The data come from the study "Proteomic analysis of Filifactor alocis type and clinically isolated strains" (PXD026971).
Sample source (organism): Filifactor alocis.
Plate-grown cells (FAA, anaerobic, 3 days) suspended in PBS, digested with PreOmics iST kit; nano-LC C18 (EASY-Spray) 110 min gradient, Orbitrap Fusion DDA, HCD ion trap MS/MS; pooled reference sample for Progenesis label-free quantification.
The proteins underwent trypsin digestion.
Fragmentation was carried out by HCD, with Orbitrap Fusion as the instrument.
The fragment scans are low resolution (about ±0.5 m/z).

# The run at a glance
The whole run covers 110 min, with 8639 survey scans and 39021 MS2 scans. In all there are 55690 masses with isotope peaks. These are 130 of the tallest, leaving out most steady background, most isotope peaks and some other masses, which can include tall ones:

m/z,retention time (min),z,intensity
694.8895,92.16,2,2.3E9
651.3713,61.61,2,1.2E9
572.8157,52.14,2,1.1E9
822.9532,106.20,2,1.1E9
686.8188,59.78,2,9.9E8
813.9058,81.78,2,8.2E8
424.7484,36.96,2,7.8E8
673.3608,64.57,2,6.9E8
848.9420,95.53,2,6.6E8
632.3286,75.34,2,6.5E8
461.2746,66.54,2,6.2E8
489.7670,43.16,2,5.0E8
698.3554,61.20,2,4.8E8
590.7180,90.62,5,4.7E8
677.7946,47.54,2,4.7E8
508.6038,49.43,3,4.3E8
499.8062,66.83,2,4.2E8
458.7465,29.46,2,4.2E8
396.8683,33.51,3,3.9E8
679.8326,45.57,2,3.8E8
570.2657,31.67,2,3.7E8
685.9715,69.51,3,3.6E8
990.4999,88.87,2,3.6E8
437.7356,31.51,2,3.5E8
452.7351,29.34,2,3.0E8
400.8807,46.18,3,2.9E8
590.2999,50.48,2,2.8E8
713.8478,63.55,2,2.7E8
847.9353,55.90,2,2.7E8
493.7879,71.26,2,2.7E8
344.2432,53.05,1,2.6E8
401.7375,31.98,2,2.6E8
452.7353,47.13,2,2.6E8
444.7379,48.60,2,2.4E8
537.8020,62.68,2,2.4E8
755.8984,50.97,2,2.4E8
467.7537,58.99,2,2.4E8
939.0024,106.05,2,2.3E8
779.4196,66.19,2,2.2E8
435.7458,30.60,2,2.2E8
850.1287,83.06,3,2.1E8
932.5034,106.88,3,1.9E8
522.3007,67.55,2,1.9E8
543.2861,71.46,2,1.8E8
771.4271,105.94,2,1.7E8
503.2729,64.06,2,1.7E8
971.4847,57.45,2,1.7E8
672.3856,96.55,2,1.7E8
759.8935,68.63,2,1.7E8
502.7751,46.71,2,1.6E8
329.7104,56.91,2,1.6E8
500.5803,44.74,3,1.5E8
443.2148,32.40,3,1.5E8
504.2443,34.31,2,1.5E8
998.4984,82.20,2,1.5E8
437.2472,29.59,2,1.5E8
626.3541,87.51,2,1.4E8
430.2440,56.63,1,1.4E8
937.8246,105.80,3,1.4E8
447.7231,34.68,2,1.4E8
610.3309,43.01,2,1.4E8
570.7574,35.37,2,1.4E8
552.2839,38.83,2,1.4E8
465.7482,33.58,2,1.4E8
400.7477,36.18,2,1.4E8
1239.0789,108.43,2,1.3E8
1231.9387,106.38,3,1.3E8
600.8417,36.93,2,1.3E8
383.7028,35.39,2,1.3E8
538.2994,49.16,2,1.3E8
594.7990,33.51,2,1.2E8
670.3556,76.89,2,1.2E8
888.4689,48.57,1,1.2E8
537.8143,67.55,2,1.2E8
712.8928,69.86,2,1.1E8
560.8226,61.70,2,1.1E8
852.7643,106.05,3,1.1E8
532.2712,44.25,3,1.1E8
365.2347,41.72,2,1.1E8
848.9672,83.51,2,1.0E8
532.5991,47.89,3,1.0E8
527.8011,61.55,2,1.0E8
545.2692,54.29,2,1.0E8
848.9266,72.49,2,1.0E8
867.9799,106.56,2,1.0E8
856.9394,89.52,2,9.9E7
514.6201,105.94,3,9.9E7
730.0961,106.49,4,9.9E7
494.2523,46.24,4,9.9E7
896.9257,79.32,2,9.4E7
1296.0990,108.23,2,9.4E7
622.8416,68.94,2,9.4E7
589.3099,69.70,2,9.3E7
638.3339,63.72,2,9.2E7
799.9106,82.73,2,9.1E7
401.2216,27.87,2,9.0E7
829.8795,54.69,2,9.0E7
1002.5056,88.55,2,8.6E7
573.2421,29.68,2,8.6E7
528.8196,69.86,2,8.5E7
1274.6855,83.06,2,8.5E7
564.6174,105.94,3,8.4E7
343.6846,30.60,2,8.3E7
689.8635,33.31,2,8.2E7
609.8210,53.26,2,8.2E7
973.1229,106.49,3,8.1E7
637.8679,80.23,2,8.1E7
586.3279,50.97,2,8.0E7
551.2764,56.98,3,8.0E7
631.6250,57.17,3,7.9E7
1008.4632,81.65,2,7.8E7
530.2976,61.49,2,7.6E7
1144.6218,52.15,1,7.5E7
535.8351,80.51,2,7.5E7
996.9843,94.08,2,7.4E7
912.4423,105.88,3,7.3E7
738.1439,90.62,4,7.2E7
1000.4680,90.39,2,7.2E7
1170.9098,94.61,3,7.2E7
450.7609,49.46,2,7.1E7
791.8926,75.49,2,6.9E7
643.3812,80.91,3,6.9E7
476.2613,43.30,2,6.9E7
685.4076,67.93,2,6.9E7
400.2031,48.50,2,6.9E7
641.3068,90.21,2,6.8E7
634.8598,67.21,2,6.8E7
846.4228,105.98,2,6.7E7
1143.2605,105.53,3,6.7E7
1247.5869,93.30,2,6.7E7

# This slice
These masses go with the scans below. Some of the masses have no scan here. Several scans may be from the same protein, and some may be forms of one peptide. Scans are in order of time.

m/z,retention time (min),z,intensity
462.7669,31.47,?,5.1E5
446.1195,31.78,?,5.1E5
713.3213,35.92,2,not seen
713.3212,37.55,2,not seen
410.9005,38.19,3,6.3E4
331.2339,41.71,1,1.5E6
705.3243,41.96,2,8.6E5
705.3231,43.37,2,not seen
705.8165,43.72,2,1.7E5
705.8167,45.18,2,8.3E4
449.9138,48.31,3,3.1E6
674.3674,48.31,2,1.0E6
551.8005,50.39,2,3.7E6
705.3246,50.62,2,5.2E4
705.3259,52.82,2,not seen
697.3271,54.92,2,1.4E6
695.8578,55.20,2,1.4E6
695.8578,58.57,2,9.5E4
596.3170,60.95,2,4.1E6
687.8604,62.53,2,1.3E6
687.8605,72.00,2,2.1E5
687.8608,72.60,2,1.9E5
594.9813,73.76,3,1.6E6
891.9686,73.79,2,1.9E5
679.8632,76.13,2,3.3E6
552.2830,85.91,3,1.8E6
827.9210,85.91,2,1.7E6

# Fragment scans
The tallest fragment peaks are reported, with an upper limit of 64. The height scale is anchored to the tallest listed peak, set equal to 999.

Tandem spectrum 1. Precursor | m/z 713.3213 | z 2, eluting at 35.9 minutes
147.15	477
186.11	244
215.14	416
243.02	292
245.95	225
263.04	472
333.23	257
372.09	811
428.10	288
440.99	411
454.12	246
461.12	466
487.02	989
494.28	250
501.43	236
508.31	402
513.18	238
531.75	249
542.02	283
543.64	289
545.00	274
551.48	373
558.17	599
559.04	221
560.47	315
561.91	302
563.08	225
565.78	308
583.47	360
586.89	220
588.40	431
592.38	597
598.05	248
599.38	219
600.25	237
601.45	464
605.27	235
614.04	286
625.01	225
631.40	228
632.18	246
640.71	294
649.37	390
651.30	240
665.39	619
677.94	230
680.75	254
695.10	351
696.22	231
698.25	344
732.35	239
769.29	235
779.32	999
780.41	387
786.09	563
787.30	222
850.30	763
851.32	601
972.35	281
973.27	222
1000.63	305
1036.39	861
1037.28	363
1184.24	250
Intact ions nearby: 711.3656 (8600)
Plausible peptides: {"EIM(ox)DAANGM(ox)GASVK": "99%"}
Matched peaks: 147.15 [y1], 215.14 [a2], 243.02 [b2], 245.95 [y2], 333.23 [y3], 372.09 [b3-H2O], 461.12 [y5], 558.17 [b5-H2O], 559.04 [b5-H2O iso1], 592.38 [y12^2], 665.39 [y7], 779.32 [y8], 780.41 [y8 iso1], 850.30 [y9], 1036.39 [y11], 1037.28 [y11 iso1]

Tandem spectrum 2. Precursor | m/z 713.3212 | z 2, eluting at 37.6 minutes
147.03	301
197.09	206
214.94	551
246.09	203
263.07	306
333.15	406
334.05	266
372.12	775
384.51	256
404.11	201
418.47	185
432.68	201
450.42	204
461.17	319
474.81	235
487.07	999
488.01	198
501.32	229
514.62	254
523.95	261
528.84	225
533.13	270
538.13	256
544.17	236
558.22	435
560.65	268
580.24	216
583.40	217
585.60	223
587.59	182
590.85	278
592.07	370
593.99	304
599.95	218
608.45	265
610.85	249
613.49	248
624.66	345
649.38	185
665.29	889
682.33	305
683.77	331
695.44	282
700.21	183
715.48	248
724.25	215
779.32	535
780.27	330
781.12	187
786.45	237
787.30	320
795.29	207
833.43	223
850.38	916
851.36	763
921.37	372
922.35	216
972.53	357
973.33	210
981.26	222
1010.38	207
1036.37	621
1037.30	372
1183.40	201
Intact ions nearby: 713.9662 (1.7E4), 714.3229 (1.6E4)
The same precursor as scan 1, but 2 min later. Recurring here: scan 1's y2, y3, y5, y7, y8, y9, y11 and y12^2.
Plausible peptides: {"EIM(ox)DAANGM(ox)GASVK": "99%"}
Matched peaks: 147.03 [y1], 214.94 [a2], 246.09 [y2], 333.15 [y3], 372.12 [b3-H2O], 404.11 [y4], 461.17 [y5], 487.07 [b4-H2O], 488.01 [b4-H2O iso1], 558.22 [b5-H2O], 592.07 [y12^2], 665.29 [y7], 779.32 [y8], 780.27 [y8 iso1], 850.38 [y9], 921.37 [y10], 922.35 [y10 iso1], 1036.37 [y11], 1037.30 [y11 iso1], 1183.40 [y12]

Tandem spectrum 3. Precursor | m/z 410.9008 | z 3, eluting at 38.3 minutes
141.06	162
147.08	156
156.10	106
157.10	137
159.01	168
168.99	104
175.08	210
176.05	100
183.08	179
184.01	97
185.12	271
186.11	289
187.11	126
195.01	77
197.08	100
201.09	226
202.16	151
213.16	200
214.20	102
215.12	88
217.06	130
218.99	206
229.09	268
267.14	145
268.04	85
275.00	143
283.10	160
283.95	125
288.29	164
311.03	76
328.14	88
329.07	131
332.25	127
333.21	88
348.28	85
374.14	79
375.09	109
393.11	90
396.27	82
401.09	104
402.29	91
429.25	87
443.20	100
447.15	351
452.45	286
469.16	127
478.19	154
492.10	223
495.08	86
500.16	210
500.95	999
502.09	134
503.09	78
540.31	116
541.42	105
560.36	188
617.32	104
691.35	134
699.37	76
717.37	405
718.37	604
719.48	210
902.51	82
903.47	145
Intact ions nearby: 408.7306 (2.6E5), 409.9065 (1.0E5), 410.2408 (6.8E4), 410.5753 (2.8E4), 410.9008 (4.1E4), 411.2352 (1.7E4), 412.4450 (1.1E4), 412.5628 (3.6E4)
Plausible peptides: {"LVNNVMLDGKK": "99%"}
Matched peaks: 147.08 [y1], 185.12 [a2], 195.01 [b2-H2O], 213.16 [b2], 275.00 [y2], 332.25 [y3], 429.25 [y4-H2O], 447.15 [y4], 500.95 [y9-H2O^2], 540.31 [b5], 560.36 [y5], 691.35 [y6]

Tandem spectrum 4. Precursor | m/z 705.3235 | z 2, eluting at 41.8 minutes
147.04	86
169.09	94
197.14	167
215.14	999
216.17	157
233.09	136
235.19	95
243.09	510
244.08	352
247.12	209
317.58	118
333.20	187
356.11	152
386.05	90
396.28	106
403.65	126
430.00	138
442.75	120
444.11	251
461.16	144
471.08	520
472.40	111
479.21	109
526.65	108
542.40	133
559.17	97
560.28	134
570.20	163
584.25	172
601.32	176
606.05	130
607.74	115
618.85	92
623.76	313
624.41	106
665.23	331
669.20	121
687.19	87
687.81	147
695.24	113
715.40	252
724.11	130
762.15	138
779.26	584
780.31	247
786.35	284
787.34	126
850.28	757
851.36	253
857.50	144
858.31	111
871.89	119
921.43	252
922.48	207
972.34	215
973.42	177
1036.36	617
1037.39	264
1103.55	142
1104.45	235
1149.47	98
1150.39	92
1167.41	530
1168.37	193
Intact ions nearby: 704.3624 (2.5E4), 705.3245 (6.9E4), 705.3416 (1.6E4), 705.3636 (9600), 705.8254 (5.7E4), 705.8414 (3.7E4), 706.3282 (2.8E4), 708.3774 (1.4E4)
Compared with scan 2, this peptide measures about 16.00 Da lighter. Shared peaks include that scan's y1, y7, y8, y9, y10 and y11. Shifted by that mass, divided by the ion's charge: that scan's y12 to 1167.41, y12^2 to 584.25.
Plausible peptides: {"EIMDAANGM(ox)GASVK": "99%"}
Matched peaks: 147.04 [y1], 215.14 [a2], 243.09 [b2], 333.20 [y3 or y7^2], 356.11 [b3-H2O], 444.11 [y5-NH3], 461.16 [y5 or a4], 471.08 [b4-H2O], 560.28 [b5], 584.25 [y12^2], 665.23 [y7], 779.26 [y8], 780.31 [y8 iso1], 850.28 [y9], 851.36 [y9 iso1], 921.43 [y10], 1036.36 [y11], 1037.39 [y11 iso1], 1167.41 [y12], 1168.37 [y12 iso1]

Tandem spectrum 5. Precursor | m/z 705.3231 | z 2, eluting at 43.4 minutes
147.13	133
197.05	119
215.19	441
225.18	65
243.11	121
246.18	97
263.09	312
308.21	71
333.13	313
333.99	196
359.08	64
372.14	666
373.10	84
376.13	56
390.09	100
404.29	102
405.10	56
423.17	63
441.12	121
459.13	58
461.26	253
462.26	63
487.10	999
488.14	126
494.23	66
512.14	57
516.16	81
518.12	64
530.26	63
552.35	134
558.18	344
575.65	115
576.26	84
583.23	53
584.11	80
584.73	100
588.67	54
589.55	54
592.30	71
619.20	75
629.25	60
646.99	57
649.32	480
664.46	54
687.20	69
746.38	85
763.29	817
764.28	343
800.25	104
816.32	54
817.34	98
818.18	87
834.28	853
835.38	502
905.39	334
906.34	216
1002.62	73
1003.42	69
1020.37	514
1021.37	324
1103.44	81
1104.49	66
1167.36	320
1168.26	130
The same precursor as scan 4, but 2 min later. A modification may sit on another residue here, which would move the fragments between the two sites. The peaks in common include scan 4's b2, y1, y12 and y12^2.
Plausible peptides: {"EIM(ox)DAANGMGASVK": "99%"}
Matched peaks: 147.13 [y1], 215.19 [a2], 225.18 [b2-H2O], 243.11 [b2], 246.18 [y2], 333.13 [y3], 372.14 [b3-H2O], 373.10 [b3-H2O iso1], 390.09 [b3], 404.29 [y4], 461.26 [y5], 462.26 [y5 iso1], 487.10 [b4-H2O], 488.14 [b4-H2O iso1], 558.18 [b5-H2O], 576.26 [b5], 584.73 [y12^2], 592.30 [y6], 619.20 [a6], 629.25 [b6-H2O], 649.32 [y7], 746.38 [y8-NH3], 763.29 [y8], 764.28 [y8 iso1], 800.25 [b8-H2O], 816.32 [y9-H2O], 817.34 [y9-NH3], 834.28 [y9], 835.38 [y9 iso1], 905.39 [y10], 906.34 [y10 iso1], 1020.37 [y11], 1021.37 [y11 iso1], 1167.36 [y12], 1168.26 [y12 iso1]

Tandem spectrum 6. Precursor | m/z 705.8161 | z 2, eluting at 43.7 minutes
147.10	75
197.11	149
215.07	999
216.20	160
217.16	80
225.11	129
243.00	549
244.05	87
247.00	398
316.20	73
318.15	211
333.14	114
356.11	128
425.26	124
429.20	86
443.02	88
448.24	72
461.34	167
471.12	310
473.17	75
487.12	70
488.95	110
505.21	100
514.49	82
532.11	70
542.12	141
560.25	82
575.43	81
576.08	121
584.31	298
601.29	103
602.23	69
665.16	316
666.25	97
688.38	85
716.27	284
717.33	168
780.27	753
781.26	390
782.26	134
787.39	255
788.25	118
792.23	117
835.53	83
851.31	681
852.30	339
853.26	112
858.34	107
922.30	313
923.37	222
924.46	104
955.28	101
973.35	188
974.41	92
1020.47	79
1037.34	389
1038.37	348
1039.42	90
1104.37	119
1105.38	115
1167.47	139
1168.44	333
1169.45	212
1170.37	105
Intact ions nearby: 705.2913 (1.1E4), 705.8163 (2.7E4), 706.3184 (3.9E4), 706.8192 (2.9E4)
Against scan 4, this peptide measures about 0.99 Da heavier. The peaks in common include scan 4's b2, b5, y1 and y7.
Plausible peptides: {"EIMDAAN(deam)GM(ox)GASVK": "98%"}
Matched peaks: 147.10 [y1], 215.07 [a2], 225.11 [b2-H2O], 243.00 [b2], 316.20 [y3-NH3], 333.14 [y3], 356.11 [b3-H2O], 471.12 [b4-H2O], 532.11 [a5], 542.12 [b5-H2O], 560.25 [b5], 665.16 [y7], 666.25 [y7 iso1], 780.27 [y8], 781.26 [y8 iso1], 851.31 [y9], 852.30 [y9 iso1], 922.30 [y10], 923.37 [y10 iso1], 1020.47 [y11-NH3], 1037.34 [y11], 1168.44 [y12], 1169.45 [y12 iso1]

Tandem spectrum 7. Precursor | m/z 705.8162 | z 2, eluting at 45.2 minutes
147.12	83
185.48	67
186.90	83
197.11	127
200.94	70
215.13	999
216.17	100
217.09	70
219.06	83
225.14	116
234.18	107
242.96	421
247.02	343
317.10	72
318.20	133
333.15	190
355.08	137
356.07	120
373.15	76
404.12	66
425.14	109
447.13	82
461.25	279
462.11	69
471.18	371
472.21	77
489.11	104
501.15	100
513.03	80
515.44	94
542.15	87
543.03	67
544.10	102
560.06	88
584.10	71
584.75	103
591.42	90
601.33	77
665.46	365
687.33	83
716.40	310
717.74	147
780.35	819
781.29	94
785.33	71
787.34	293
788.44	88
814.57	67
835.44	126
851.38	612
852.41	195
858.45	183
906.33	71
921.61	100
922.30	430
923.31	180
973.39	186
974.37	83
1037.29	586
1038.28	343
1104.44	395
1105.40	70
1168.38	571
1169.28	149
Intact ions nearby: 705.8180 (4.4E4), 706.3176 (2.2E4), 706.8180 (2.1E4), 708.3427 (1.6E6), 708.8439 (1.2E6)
The same precursor as scan 6. Recurring here: scan 6's y1, y3, y7, y8, y9, y10, y11 and y12.
Plausible peptides: {"EIMDAAN(deam)GM(ox)GASVK": "98%"}
Matched peaks: 147.12 [y1], 215.13 [a2], 225.14 [b2-H2O], 242.96 [b2], 333.15 [y3], 404.12 [y4], 461.25 [y5], 462.11 [y5 iso1], 471.18 [b4-H2O], 472.21 [b4-H2O iso1], 489.11 [b4], 542.15 [b5-H2O], 560.06 [b5], 584.75 [y12^2], 665.46 [y7], 780.35 [y8], 781.29 [y8 iso1], 785.33 [b8-H2O], 851.38 [y9], 852.41 [y9 iso1], 922.30 [y10], 923.31 [y10 iso1], 1037.29 [y11], 1038.28 [y11 iso1], 1168.38 [y12], 1169.28 [y12 iso1]

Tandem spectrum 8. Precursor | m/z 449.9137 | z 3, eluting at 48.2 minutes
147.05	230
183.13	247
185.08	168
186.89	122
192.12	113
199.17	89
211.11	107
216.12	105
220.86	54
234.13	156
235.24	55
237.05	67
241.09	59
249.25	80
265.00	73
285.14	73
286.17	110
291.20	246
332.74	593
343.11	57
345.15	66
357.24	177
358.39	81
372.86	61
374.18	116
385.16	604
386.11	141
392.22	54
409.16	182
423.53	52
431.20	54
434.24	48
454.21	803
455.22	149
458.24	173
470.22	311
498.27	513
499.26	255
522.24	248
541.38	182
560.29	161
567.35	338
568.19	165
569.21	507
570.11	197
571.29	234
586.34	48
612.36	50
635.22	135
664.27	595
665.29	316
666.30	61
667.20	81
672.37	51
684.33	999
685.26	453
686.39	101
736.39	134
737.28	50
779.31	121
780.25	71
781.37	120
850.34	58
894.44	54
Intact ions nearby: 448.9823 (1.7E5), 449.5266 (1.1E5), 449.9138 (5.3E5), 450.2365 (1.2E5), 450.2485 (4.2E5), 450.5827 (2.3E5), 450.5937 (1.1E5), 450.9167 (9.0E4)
Plausible peptides: {"REVLADPLYGSK": "99%"}
Matched peaks: 147.05 [y1], 216.12 [y2-H2O], 234.13 [y2], 285.14 [b5^2], 286.17 [b2], 291.20 [y3], 332.74 [y6^2], 343.11 [b6^2], 357.24 [a3], 385.16 [b3], 386.11 [b3 iso1], 454.21 [y4], 455.22 [y4 iso1], 498.27 [b4], 567.35 [y5], 568.19 [y5 iso1], 569.21 [b5], 570.11 [b5 iso1], 664.27 [y6], 665.29 [y6 iso1], 684.33 [b6], 685.26 [b6 iso1], 779.31 [y7], 780.25 [y7 iso1], 781.37 [b7], 850.34 [y8], 894.44 [b8]

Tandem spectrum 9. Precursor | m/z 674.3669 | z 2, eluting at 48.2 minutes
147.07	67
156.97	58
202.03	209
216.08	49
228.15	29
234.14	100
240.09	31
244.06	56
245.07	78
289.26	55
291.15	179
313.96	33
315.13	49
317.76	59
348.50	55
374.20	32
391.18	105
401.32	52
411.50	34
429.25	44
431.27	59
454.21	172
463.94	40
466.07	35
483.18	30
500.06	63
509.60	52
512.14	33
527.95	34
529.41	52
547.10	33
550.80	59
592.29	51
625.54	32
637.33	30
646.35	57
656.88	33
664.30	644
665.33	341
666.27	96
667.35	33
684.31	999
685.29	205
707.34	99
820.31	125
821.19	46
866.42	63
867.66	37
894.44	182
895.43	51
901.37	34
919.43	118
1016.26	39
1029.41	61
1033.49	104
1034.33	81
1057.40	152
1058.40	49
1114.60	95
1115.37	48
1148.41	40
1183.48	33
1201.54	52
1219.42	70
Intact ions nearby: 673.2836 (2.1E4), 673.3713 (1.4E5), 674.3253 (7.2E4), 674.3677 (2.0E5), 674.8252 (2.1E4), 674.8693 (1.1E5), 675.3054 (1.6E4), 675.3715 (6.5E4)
Same neutral mass as scan 8, in a different charge state and at about the same time. Recurring here: scan 8's b6, b8, y1, y2, y3, y4 and y6.
Plausible peptides: {"REVLADPLYGSK": "99%"}
Matched peaks: 147.07 [y1], 216.08 [y2-H2O], 234.14 [y2], 291.15 [y3], 391.18 [b7^2], 454.21 [y4], 646.35 [y6-H2O], 664.30 [y6], 684.31 [b6], 685.29 [b6 iso1], 894.44 [b8], 895.43 [b8 iso1], 1057.40 [b9], 1058.40 [b9 iso1], 1114.60 [b10], 1183.48 [b11-H2O], 1201.54 [b11]

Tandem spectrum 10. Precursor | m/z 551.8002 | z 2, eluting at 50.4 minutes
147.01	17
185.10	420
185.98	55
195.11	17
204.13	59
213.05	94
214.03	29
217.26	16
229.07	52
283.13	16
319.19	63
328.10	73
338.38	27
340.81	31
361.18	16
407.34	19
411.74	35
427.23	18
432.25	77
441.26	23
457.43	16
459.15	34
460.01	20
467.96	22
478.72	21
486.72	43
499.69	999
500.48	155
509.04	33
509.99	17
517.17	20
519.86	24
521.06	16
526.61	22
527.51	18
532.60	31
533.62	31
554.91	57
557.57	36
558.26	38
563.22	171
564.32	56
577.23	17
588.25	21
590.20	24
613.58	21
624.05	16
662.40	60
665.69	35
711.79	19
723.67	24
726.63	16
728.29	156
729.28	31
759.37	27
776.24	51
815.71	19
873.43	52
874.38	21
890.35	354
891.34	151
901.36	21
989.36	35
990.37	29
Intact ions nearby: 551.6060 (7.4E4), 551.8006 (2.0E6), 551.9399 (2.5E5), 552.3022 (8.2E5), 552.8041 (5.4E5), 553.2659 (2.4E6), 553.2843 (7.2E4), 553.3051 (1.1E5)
Compared with scan 3, the neutral mass is about 128.09 Da lighter. Shared peaks include scan 3's b2. Shifted by that mass: scan 3's y3 to 204.13 (y2 here), y4 to 319.19 (y3 here), y5 to 432.25 (y4 here), y6 to 563.22 (y5 here).
Plausible peptides: {"LVNNVMLDGK": "99%"}
Matched peaks: 185.10 [a2], 204.13 [y2], 213.05 [b2], 319.19 [y3], 432.25 [y4], 441.26 [b4], 563.22 [y5], 564.32 [y5 iso1], 662.40 [y6], 759.37 [y7-NH3], 776.24 [y7], 873.43 [y8-NH3], 874.38 [y8-NH3 iso1], 890.35 [y8], 891.34 [y8 iso1], 989.36 [y9]

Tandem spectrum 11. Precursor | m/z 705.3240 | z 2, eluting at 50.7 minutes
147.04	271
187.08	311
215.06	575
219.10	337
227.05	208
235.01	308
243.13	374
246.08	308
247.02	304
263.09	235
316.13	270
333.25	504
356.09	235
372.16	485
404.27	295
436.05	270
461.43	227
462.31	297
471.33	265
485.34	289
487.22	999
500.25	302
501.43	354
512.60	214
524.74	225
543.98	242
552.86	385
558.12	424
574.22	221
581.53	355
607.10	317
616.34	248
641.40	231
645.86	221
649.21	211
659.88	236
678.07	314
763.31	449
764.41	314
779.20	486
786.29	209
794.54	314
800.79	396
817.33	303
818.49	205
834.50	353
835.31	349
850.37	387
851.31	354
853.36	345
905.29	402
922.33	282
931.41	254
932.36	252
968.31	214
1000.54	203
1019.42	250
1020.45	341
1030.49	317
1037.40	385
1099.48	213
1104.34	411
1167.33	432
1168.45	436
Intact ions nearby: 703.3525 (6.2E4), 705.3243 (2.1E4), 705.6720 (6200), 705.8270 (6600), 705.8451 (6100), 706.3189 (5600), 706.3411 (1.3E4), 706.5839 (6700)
Same precursor as scan 4, but 9 min later. A modification may sit on another residue here, which would move the fragments between the two sites. Recurring here: scan 4's b2, y1 and y12.
Plausible peptides: {"EIM(ox)DAANGMGASVK": "99%"}
Matched peaks: 147.04 [y1], 215.06 [a2], 243.13 [b2], 246.08 [y2], 316.13 [y3-NH3 or y7-H2O^2], 333.25 [y3], 372.16 [b3-H2O], 404.27 [y4], 461.43 [y5], 487.22 [b4-H2O], 558.12 [b5-H2O], 574.22 [y6-H2O], 649.21 [y7], 763.31 [y8], 834.50 [y9], 905.29 [y10], 931.41 [b9-H2O], 1020.45 [y11], 1167.33 [y12]

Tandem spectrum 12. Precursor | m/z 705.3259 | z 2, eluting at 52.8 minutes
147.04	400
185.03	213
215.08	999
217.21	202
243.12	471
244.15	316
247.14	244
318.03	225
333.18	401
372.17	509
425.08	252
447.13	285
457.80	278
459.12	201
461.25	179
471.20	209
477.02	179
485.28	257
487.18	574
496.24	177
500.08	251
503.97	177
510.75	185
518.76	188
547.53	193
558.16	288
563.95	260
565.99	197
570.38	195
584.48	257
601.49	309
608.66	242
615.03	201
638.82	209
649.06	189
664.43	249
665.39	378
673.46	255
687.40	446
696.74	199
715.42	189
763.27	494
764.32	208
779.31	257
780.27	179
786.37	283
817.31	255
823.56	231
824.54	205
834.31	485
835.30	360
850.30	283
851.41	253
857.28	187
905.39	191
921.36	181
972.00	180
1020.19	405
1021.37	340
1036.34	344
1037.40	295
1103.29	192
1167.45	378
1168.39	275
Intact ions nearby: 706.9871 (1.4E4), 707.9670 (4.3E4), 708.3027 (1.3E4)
The same precursor as scan 11, but 2 min later. The peaks in common include that scan's b2, y1, y3, y5, y8, y9, y10 and y12.
Plausible peptides: {"EIM(ox)DAANGMGASVK": "98%"}
Matched peaks: 147.04 [y1], 215.08 [a2], 243.12 [b2], 333.18 [y3], 372.17 [b3-H2O], 461.25 [y5], 487.18 [b4-H2O], 510.75 [y11^2], 558.16 [b5-H2O], 584.48 [y12^2], 763.27 [y8], 764.32 [y8 iso1], 817.31 [y9-NH3], 834.31 [y9], 905.39 [y10], 921.36 [a9], 1167.45 [y12], 1168.39 [y12 iso1]

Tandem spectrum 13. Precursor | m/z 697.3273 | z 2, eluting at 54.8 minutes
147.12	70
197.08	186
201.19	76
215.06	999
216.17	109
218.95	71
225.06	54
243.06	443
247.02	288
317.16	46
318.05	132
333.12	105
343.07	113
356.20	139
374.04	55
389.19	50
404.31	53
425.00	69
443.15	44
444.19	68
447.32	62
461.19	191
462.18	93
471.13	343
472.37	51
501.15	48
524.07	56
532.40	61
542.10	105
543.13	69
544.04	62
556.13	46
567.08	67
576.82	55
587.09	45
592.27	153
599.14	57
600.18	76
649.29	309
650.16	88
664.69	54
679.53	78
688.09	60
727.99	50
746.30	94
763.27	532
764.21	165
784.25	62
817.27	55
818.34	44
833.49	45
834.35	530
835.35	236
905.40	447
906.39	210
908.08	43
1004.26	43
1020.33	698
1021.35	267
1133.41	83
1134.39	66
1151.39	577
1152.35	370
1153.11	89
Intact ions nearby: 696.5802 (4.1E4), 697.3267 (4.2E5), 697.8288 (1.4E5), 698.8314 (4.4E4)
Compared with scan 5, the neutral mass is about 15.99 Da lighter. Recurring here: that scan's y4, y5, y6, y7, y8, y9, y10 and y11. Shifted by that mass: scan 5's b3 to 374.04, y12 to 1151.39.
Plausible peptides: {"EIMDAANGMGASVK": "99%"}
Matched peaks: 147.12 [y1], 215.06 [a2], 225.06 [b2-H2O], 243.06 [b2], 333.12 [y3], 356.20 [b3-H2O], 374.04 [b3], 404.31 [y4], 443.15 [y5-H2O], 461.19 [y5], 471.13 [b4-H2O], 542.10 [b5-H2O], 592.27 [y6], 649.29 [y7], 650.16 [y7 iso1], 746.30 [y8-NH3], 763.27 [y8], 764.21 [y8 iso1], 784.25 [b8-H2O], 817.27 [y9-NH3], 834.35 [y9], 835.35 [y9 iso1], 905.40 [y10], 906.39 [y10 iso1], 1020.33 [y11], 1021.35 [y11 iso1], 1133.41 [y12-H2O], 1151.39 [y12], 1152.35 [y12 iso1]

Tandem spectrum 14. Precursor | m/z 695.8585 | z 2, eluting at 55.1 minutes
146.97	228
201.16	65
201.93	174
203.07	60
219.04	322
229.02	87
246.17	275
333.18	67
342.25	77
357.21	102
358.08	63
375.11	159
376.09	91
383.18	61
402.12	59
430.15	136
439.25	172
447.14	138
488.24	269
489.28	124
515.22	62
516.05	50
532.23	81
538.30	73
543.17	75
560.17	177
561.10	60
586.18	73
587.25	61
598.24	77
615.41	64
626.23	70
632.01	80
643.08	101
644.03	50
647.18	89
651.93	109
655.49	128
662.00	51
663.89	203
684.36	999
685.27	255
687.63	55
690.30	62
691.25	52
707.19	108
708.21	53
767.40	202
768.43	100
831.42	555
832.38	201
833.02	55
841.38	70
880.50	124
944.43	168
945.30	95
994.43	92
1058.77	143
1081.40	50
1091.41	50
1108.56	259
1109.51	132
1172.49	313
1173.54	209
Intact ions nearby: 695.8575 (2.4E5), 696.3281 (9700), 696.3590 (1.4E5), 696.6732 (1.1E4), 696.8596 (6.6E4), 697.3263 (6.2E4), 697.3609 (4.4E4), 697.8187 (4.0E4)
Plausible peptides: {"AM(ox)NNIM(ox)PVLEVK": "99%"}
Matched peaks: 146.97 [y1], 219.04 [b2], 229.02 [y2-NH3], 246.17 [y2], 333.18 [b3], 357.21 [y3-H2O], 375.11 [y3], 430.15 [b4-NH3], 447.14 [b4], 488.24 [y4], 532.23 [a5], 543.17 [b5-NH3], 560.17 [b5], 561.10 [b5 iso1], 684.36 [y6], 685.27 [y6 iso1], 690.30 [b6-NH3], 707.19 [b6], 708.21 [b6 iso1], 831.42 [y7], 832.38 [y7 iso1], 944.43 [y8], 945.30 [y8 iso1], 1172.49 [y10], 1173.54 [y10 iso1]

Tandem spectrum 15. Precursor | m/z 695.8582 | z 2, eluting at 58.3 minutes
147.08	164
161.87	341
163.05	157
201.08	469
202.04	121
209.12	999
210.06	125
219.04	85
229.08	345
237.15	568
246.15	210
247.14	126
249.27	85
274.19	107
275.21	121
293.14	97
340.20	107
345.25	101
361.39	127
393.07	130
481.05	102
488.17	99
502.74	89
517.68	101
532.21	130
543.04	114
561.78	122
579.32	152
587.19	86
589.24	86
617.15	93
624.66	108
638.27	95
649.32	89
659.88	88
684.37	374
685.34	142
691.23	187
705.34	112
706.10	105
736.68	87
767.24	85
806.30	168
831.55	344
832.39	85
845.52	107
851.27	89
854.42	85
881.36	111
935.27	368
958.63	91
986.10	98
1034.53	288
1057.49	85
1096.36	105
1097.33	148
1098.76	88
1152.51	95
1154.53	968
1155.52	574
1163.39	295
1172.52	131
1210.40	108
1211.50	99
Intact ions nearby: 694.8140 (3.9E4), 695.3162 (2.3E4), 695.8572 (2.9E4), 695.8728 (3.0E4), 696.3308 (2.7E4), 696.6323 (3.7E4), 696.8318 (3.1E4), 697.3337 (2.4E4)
The same precursor as scan 14, but 3 min later. The peaks in common include scan 14's b2, y1, y2, y4, y6, y7 and y10.
Plausible peptides: {"AM(ox)NNIM(ox)PVLEVK": "99%"}
Matched peaks: 147.08 [y1], 201.08 [b2-H2O], 219.04 [b2], 229.08 [y2-NH3], 246.15 [y2], 488.17 [y4], 532.21 [a5], 684.37 [y6], 685.34 [y6 iso1], 831.55 [y7], 832.39 [y7 iso1], 1172.52 [y10]

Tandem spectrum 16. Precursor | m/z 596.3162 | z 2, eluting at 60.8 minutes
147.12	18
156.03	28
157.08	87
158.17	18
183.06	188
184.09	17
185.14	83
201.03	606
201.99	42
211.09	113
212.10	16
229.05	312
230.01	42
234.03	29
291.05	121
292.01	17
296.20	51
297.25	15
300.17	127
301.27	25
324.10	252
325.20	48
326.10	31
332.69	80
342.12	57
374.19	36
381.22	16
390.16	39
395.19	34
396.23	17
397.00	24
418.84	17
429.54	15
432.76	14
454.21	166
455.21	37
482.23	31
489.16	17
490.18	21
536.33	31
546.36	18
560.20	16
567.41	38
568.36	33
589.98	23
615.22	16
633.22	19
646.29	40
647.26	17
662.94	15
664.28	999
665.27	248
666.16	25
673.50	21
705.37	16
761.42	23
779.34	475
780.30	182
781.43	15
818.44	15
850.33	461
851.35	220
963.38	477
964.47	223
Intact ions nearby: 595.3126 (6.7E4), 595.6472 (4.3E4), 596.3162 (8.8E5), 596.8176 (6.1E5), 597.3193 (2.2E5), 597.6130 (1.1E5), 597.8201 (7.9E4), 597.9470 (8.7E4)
Against scan 9, the neutral mass is about 156.10 Da lighter. Shared peaks include scan 9's y2, y3, y4 and y6.
Plausible peptides: {"EVLADPLYGSK": "99%"}
Matched peaks: 201.03 [a2], 211.09 [b2-H2O], 229.05 [b2], 234.03 [y2], 291.05 [y3], 324.10 [b3-H2O], 332.69 [y6^2], 342.12 [b3], 390.16 [y7^2], 395.19 [b4-H2O], 454.21 [y4], 455.21 [y4 iso1], 482.23 [y9^2], 646.29 [y6-H2O], 664.28 [y6], 665.27 [y6 iso1], 761.42 [y7-H2O], 779.34 [y7], 780.30 [y7 iso1], 850.33 [y8], 851.35 [y8 iso1], 963.38 [y9], 964.47 [y9 iso1]

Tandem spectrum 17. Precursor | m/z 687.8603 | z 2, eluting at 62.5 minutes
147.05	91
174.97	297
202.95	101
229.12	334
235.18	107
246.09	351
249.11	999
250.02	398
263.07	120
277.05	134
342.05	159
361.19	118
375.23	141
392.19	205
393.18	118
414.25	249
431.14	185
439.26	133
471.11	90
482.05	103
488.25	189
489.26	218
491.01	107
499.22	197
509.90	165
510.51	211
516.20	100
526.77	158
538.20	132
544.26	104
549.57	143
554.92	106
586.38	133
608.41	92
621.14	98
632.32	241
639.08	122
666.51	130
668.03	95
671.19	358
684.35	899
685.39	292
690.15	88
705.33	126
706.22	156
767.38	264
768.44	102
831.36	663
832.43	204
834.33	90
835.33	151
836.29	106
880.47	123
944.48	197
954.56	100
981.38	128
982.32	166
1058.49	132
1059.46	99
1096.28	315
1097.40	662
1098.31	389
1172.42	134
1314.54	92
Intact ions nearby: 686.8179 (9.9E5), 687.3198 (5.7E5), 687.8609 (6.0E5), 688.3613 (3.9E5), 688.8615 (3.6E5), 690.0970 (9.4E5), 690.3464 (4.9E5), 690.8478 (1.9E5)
Against scan 15, this peptide measures about 16.00 Da lighter. Shared peaks include scan 15's y1, y2, y4, y6 and y7. Moved by the same mass: scan 15's b2 to 202.95.
Plausible peptides: {"AMNNIM(ox)PVLEVK": "99%"}
Matched peaks: 147.05 [y1], 174.97 [a2], 202.95 [b2], 229.12 [y2-NH3], 246.09 [y2], 375.23 [y3], 431.14 [b4], 488.25 [y4], 516.20 [a5], 544.26 [b5], 684.35 [y6], 685.39 [y6 iso1], 831.36 [y7], 832.43 [y7 iso1], 944.48 [y8], 1058.49 [y9], 1059.46 [y9 iso1]

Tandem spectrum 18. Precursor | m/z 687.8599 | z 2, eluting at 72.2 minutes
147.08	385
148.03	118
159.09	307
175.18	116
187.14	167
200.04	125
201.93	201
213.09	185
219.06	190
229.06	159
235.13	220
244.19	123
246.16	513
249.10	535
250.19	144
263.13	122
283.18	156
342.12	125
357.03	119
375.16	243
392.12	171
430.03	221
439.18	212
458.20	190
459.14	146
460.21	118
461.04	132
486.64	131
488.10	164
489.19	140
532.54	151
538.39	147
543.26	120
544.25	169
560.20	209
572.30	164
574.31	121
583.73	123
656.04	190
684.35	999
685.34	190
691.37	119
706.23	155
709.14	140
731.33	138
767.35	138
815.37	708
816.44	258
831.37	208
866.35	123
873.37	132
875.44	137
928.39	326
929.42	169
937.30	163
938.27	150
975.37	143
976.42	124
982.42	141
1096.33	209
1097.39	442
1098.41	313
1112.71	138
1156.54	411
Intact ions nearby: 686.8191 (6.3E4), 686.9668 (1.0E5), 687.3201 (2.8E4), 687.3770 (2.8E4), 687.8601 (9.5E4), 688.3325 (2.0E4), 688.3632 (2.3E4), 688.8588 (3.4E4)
Same precursor as scan 17, but 10 min later. A modification may sit on another residue here, which would move the fragments between the two sites. Shared peaks include scan 17's y1, y2, y3, y4 and y6.
Plausible peptides: {"AM(ox)NNIMPVLEVK": "99%"}
Matched peaks: 147.08 [y1], 219.06 [b2], 229.06 [y2-NH3], 246.16 [y2], 375.16 [y3], 430.03 [b4-NH3], 488.10 [y4], 560.20 [b5], 684.35 [y6], 685.34 [y6 iso1], 691.37 [b6], 815.37 [y7], 816.44 [y7 iso1], 928.39 [y8], 929.42 [y8 iso1], 982.42 [b9-H2O], 1156.54 [y10]

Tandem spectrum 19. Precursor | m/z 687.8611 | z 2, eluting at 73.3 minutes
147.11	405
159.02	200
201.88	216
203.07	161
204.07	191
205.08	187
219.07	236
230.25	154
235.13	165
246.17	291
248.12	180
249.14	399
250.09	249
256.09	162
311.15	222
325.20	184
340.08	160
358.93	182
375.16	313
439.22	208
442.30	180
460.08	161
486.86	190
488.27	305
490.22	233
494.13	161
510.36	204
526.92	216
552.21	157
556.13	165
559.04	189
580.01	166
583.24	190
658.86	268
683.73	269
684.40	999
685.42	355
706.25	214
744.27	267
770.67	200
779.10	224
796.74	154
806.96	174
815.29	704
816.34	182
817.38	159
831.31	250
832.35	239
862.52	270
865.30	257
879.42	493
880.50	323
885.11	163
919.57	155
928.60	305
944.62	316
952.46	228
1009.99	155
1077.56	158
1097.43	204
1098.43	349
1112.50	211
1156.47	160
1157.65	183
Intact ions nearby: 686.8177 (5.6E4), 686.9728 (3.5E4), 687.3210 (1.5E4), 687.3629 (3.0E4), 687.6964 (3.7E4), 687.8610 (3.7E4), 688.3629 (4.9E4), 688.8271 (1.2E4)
The same precursor as scan 17, but 11 min later. A modification may sit on another residue here, which would move the fragments between the two sites. The peaks in common include that scan's y1, y2, y3, y4 and y6.
Plausible peptides: {"AM(ox)NNIMPVLEVK": "85%", "AMNNIM(ox)PVLEVK": "15%"}
Localization is not certain.
Matched peaks under the best match: 147.11 [y1], 219.07 [b2], 246.17 [y2], 375.16 [y3], 488.27 [y4], 684.40 [y6], 685.42 [y6 iso1], 815.29 [y7], 816.34 [y7 iso1], 928.60 [y8], 1112.50 [b10-NH3]

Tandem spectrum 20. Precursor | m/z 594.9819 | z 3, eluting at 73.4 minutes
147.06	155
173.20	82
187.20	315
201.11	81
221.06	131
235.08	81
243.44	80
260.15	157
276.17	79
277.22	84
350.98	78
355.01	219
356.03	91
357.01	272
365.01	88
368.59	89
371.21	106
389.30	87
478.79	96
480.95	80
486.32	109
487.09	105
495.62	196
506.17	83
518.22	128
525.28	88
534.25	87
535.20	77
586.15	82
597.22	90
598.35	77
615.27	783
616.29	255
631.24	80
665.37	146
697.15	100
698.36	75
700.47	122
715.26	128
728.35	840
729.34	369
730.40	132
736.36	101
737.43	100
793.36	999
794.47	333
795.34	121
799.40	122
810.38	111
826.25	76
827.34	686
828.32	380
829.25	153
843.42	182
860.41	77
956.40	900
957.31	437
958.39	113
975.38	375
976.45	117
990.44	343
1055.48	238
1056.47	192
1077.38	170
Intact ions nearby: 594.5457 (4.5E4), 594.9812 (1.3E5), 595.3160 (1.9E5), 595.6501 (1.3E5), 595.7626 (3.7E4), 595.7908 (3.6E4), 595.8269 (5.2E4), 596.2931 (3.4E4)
Plausible peptides: {"KGTAQEIVYGAFEEIK": "99%"}
Matched peaks: 147.06 [y1], 243.44 [b5^2], 260.15 [y2], 371.21 [y3-H2O], 389.30 [y3], 478.79 [y8^2], 486.32 [b5], 495.62 [b9^2], 518.22 [y4], 597.22 [b6-H2O], 615.27 [b6], 616.29 [b6 iso1], 665.37 [y5], 728.35 [b7], 729.34 [b7 iso1], 736.36 [y6], 793.36 [y7], 794.47 [y7 iso1], 799.40 [y14^2], 827.34 [b8], 828.32 [b8 iso1], 956.40 [y8], 957.31 [y8 iso1], 990.44 [b9], 1055.48 [y9], 1056.47 [y9 iso1]

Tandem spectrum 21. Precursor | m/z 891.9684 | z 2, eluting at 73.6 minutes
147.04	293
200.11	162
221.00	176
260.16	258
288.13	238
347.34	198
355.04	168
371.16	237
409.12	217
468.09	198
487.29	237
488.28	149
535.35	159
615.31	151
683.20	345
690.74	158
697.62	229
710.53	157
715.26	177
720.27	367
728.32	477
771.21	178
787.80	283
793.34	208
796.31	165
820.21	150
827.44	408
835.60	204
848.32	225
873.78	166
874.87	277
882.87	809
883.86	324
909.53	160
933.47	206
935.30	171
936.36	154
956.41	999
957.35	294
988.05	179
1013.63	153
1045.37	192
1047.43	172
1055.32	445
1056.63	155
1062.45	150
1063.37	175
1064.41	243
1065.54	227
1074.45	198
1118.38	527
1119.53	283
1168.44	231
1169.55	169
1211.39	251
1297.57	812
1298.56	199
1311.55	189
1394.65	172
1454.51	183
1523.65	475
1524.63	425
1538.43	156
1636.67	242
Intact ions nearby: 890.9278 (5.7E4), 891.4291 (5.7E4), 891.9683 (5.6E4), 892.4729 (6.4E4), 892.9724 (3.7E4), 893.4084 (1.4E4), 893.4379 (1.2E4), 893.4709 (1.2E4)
The same neutral mass as scan 20, at another charge and at about the same time. Recurring here: scan 20's b6, b7, b8, y1, y2, y7, y8 and y9.
Plausible peptides: {"KGTAQEIVYGAFEEIK": "99%"}
Matched peaks: 147.04 [y1], 260.16 [y2], 371.16 [y3-H2O], 468.09 [b5-H2O], 615.31 [b6], 728.32 [b7], 793.34 [y7], 827.44 [b8], 882.87 [p-H2O^2], 956.41 [y8], 957.35 [y8 iso1], 1047.43 [b10], 1055.32 [y9], 1118.38 [b11], 1119.53 [b11 iso1], 1168.44 [y10], 1169.55 [y10 iso1], 1297.57 [y11], 1298.56 [y11 iso1], 1394.65 [b13], 1523.65 [b14], 1524.63 [b14 iso1], 1636.67 [b15]

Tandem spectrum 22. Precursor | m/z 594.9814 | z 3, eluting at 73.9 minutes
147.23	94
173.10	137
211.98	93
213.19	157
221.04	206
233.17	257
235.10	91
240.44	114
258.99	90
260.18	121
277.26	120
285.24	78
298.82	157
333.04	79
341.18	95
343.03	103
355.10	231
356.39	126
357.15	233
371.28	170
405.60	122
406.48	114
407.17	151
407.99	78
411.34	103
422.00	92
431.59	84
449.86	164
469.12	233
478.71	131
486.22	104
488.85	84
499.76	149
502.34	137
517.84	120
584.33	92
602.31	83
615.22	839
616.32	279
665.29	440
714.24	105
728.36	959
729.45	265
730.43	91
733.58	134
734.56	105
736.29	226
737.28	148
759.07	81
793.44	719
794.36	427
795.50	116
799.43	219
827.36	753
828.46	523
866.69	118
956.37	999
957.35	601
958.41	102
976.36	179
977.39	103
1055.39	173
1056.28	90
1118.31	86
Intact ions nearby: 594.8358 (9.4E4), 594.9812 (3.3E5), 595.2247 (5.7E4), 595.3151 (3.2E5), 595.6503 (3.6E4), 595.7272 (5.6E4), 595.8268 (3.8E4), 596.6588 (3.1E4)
The same neutral mass as scan 21, in a different charge state and at about the same time. Recurring here: that scan's b6, b7, b8, y2, y7, y8 and y9.
Plausible peptides: {"KGTAQEIVYGAFEEIK": "99%"}
Matched peaks: 260.18 [y2], 333.04 [y5^2], 469.12 [b5-NH3], 478.71 [y8^2], 486.22 [b5], 615.22 [b6], 616.32 [b6 iso1], 665.29 [y5], 728.36 [b7], 729.45 [b7 iso1], 736.29 [y6], 793.44 [y7], 794.36 [y7 iso1], 799.43 [y14^2], 827.36 [b8], 956.37 [y8], 957.35 [y8 iso1], 1055.39 [y9], 1056.28 [y9 iso1]

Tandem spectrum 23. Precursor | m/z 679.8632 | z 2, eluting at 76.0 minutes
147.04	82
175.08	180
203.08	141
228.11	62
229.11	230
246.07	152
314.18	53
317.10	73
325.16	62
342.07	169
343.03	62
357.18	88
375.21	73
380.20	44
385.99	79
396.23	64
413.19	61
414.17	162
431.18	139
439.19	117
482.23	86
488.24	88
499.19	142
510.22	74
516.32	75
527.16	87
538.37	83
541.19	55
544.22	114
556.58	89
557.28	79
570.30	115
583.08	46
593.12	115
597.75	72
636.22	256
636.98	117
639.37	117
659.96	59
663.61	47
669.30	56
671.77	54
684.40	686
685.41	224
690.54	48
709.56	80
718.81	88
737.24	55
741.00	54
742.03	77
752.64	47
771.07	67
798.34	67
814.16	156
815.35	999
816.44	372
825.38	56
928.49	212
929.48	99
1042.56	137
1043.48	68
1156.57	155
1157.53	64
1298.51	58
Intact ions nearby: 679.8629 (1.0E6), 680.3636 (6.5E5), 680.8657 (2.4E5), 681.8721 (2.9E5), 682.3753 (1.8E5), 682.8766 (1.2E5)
Compared with scan 18, this peptide measures about 15.99 Da lighter. The peaks in common include that scan's y1, y2, y3, y4, y6, y7, y8 and y10. Moved by the same mass: that scan's b2 to 203.08, b5 to 544.22.
Plausible peptides: {"AMNNIMPVLEVK": "99%"}
Matched peaks: 147.04 [y1], 175.08 [a2], 203.08 [b2], 228.11 [y2-H2O], 229.11 [y2-NH3], 246.07 [y2], 317.10 [b3], 357.18 [y3-H2O], 375.21 [y3], 413.19 [b4-H2O], 414.17 [b4-NH3], 431.18 [b4], 488.24 [y4], 516.32 [a5], 527.16 [b5-NH3], 544.22 [b5], 570.30 [y5-NH3], 684.40 [y6], 685.41 [y6 iso1], 798.34 [y7-NH3], 815.35 [y7], 816.44 [y7 iso1], 928.49 [y8], 929.48 [y8 iso1], 1042.56 [y9], 1043.48 [y9 iso1], 1156.57 [y10], 1157.53 [y10 iso1]

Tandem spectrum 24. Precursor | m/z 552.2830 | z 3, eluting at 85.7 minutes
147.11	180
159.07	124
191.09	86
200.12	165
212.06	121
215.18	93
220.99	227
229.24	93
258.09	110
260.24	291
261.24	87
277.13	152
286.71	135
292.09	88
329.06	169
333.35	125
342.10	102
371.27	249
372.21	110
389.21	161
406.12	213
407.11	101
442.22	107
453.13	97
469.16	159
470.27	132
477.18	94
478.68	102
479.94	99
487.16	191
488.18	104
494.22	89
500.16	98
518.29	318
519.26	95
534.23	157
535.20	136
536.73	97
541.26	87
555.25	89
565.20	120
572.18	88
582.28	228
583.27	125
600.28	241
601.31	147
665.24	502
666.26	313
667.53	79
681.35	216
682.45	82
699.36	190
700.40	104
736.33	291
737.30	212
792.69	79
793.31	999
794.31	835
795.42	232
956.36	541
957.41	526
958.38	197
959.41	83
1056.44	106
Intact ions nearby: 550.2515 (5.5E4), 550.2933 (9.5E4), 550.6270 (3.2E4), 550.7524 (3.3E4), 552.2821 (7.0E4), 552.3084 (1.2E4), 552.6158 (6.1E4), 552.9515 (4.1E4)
Compared with scan 21, this peptide measures about 128.10 Da lighter. The peaks in common include that scan's y1, y2, y7 and y8. Moved by the same mass: that scan's b6 to 487.16 (b5 here), b7 to 600.28 (b6 here), b8 to 699.36 (b7 here).
Plausible peptides: {"GTAQEIVYGAFEEIK": "99%"}
Matched peaks: 147.11 [y1], 159.07 [b2], 212.06 [b3-H2O], 260.24 [y2], 333.35 [y5^2], 389.21 [y3], 469.16 [b5-H2O], 478.68 [y8^2], 487.16 [b5], 518.29 [y4], 519.26 [y4 iso1], 582.28 [b6-H2O], 600.28 [b6], 665.24 [y5], 681.35 [b7-H2O], 682.45 [b7-H2O iso1], 699.36 [b7], 700.40 [b7 iso1], 736.33 [y6], 793.31 [y7], 956.36 [y8]

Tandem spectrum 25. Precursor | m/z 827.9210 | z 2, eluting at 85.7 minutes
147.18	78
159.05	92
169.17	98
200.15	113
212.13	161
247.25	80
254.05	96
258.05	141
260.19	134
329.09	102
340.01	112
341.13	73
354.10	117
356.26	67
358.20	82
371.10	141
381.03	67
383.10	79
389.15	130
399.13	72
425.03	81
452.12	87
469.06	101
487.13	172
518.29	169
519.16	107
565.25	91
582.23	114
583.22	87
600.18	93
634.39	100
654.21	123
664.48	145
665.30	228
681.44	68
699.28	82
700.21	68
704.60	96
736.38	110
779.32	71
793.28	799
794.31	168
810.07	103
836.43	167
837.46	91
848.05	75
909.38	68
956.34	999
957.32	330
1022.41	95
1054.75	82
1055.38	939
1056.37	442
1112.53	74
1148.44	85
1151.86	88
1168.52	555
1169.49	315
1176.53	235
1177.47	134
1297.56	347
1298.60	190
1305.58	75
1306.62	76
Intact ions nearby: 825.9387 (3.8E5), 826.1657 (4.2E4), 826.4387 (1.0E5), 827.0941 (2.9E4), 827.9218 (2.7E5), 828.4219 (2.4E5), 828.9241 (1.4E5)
The same neutral mass as scan 24, in a different charge state and at about the same time. Shared peaks include that scan's y1, y2, y3, y4, y5, y6, y7 and y8.
Plausible peptides: {"GTAQEIVYGAFEEIK": "99%"}
Matched peaks: 147.18 [y1], 159.05 [b2], 212.13 [b3-H2O], 260.19 [y2], 340.01 [b4-H2O], 358.20 [b4], 371.10 [y3-H2O], 389.15 [y3], 469.06 [b5-H2O], 487.13 [b5], 518.29 [y4], 582.23 [b6-H2O], 600.18 [b6], 665.30 [y5], 681.44 [b7-H2O], 699.28 [b7], 736.38 [y6], 793.28 [y7], 794.31 [y7 iso1], 956.34 [y8], 957.32 [y8 iso1], 1055.38 [y9], 1056.37 [y9 iso1], 1168.52 [y10], 1169.49 [y10 iso1], 1297.56 [y11], 1298.60 [y11 iso1]

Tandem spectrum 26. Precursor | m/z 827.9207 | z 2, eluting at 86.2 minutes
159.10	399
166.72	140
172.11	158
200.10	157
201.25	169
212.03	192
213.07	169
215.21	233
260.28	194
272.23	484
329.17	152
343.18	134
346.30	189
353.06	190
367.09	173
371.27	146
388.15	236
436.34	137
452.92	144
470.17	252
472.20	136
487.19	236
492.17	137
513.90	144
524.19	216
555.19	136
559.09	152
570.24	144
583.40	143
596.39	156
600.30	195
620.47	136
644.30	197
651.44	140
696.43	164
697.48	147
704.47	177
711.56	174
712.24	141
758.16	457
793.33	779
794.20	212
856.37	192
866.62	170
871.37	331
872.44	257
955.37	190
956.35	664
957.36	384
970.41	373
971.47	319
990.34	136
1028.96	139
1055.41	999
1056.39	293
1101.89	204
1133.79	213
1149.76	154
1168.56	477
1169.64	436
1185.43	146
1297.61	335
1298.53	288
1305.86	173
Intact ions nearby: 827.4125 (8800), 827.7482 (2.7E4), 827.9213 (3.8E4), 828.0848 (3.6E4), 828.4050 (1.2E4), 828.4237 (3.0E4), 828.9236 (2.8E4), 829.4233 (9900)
The same neutral mass as scan 24, in a different charge state and at about the same time. Recurring here: that scan's b2, b5, b6, y2, y7 and y8.
Plausible peptides: {"GTAQEIVYGAFEEIK": "99%"}
Matched peaks: 159.10 [b2], 212.03 [b3-H2O], 260.28 [y2], 470.17 [b5-NH3], 487.19 [b5], 600.30 [b6], 793.33 [y7], 794.20 [y7 iso1], 956.35 [y8], 957.36 [y8 iso1], 990.34 [b10], 1055.41 [y9], 1056.39 [y9 iso1], 1168.56 [y10], 1169.64 [y10 iso1], 1297.61 [y11], 1298.53 [y11 iso1]

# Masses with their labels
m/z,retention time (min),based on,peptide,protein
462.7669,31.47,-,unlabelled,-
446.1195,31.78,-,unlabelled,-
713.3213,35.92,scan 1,EIM(ox)DAANGM(ox)GASVK,rpsG
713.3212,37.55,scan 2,EIM(ox)DAANGM(ox)GASVK,rpsG
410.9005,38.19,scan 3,LVNNVMLDGKK,rpsG
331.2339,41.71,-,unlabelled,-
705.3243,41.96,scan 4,EIMDAANGM(ox)GASVK,rpsG
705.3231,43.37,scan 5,EIM(ox)DAANGMGASVK,rpsG
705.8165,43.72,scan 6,EIMDAAN(deam)GM(ox)GASVK,rpsG
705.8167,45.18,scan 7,EIMDAAN(deam)GM(ox)GASVK,rpsG
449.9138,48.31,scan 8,REVLADPLYGSK,rpsG
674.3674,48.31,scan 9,REVLADPLYGSK,rpsG
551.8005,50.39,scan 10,LVNNVMLDGK,rpsG
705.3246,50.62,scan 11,EIM(ox)DAANGMGASVK,rpsG
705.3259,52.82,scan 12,EIM(ox)DAANGMGASVK,rpsG
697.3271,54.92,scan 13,EIMDAANGMGASVK,rpsG
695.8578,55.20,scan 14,AM(ox)NNIM(ox)PVLEVK,rpsG
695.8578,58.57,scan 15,AM(ox)NNIM(ox)PVLEVK,rpsG
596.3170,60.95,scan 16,EVLADPLYGSK,rpsG
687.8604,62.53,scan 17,AMNNIM(ox)PVLEVK,rpsG
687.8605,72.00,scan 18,AM(ox)NNIMPVLEVK,rpsG
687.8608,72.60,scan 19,AM(ox)NNIMPVLEVK (site uncertain),rpsG
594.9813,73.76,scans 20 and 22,KGTAQEIVYGAFEEIK,rpsG
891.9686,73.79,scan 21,KGTAQEIVYGAFEEIK,rpsG
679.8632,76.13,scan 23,AMNNIMPVLEVK,rpsG
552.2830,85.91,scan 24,GTAQEIVYGAFEEIK,rpsG
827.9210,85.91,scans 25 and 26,GTAQEIVYGAFEEIK,rpsG

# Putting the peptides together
- Scans 1, 2, 3, 4, 5, 6, 7, 8, 9, 10, 11, 12, 13, 14, 15, 16, 17, 18, 19, 20, 21, 22, 23, 24, 25 and 26: 8 peptides of Small ribosomal subunit protein uS7 (rpsG, D6GR11). These scans cover residues 10-21, 26-51, 65-76 and 123-136 of its 156 residues.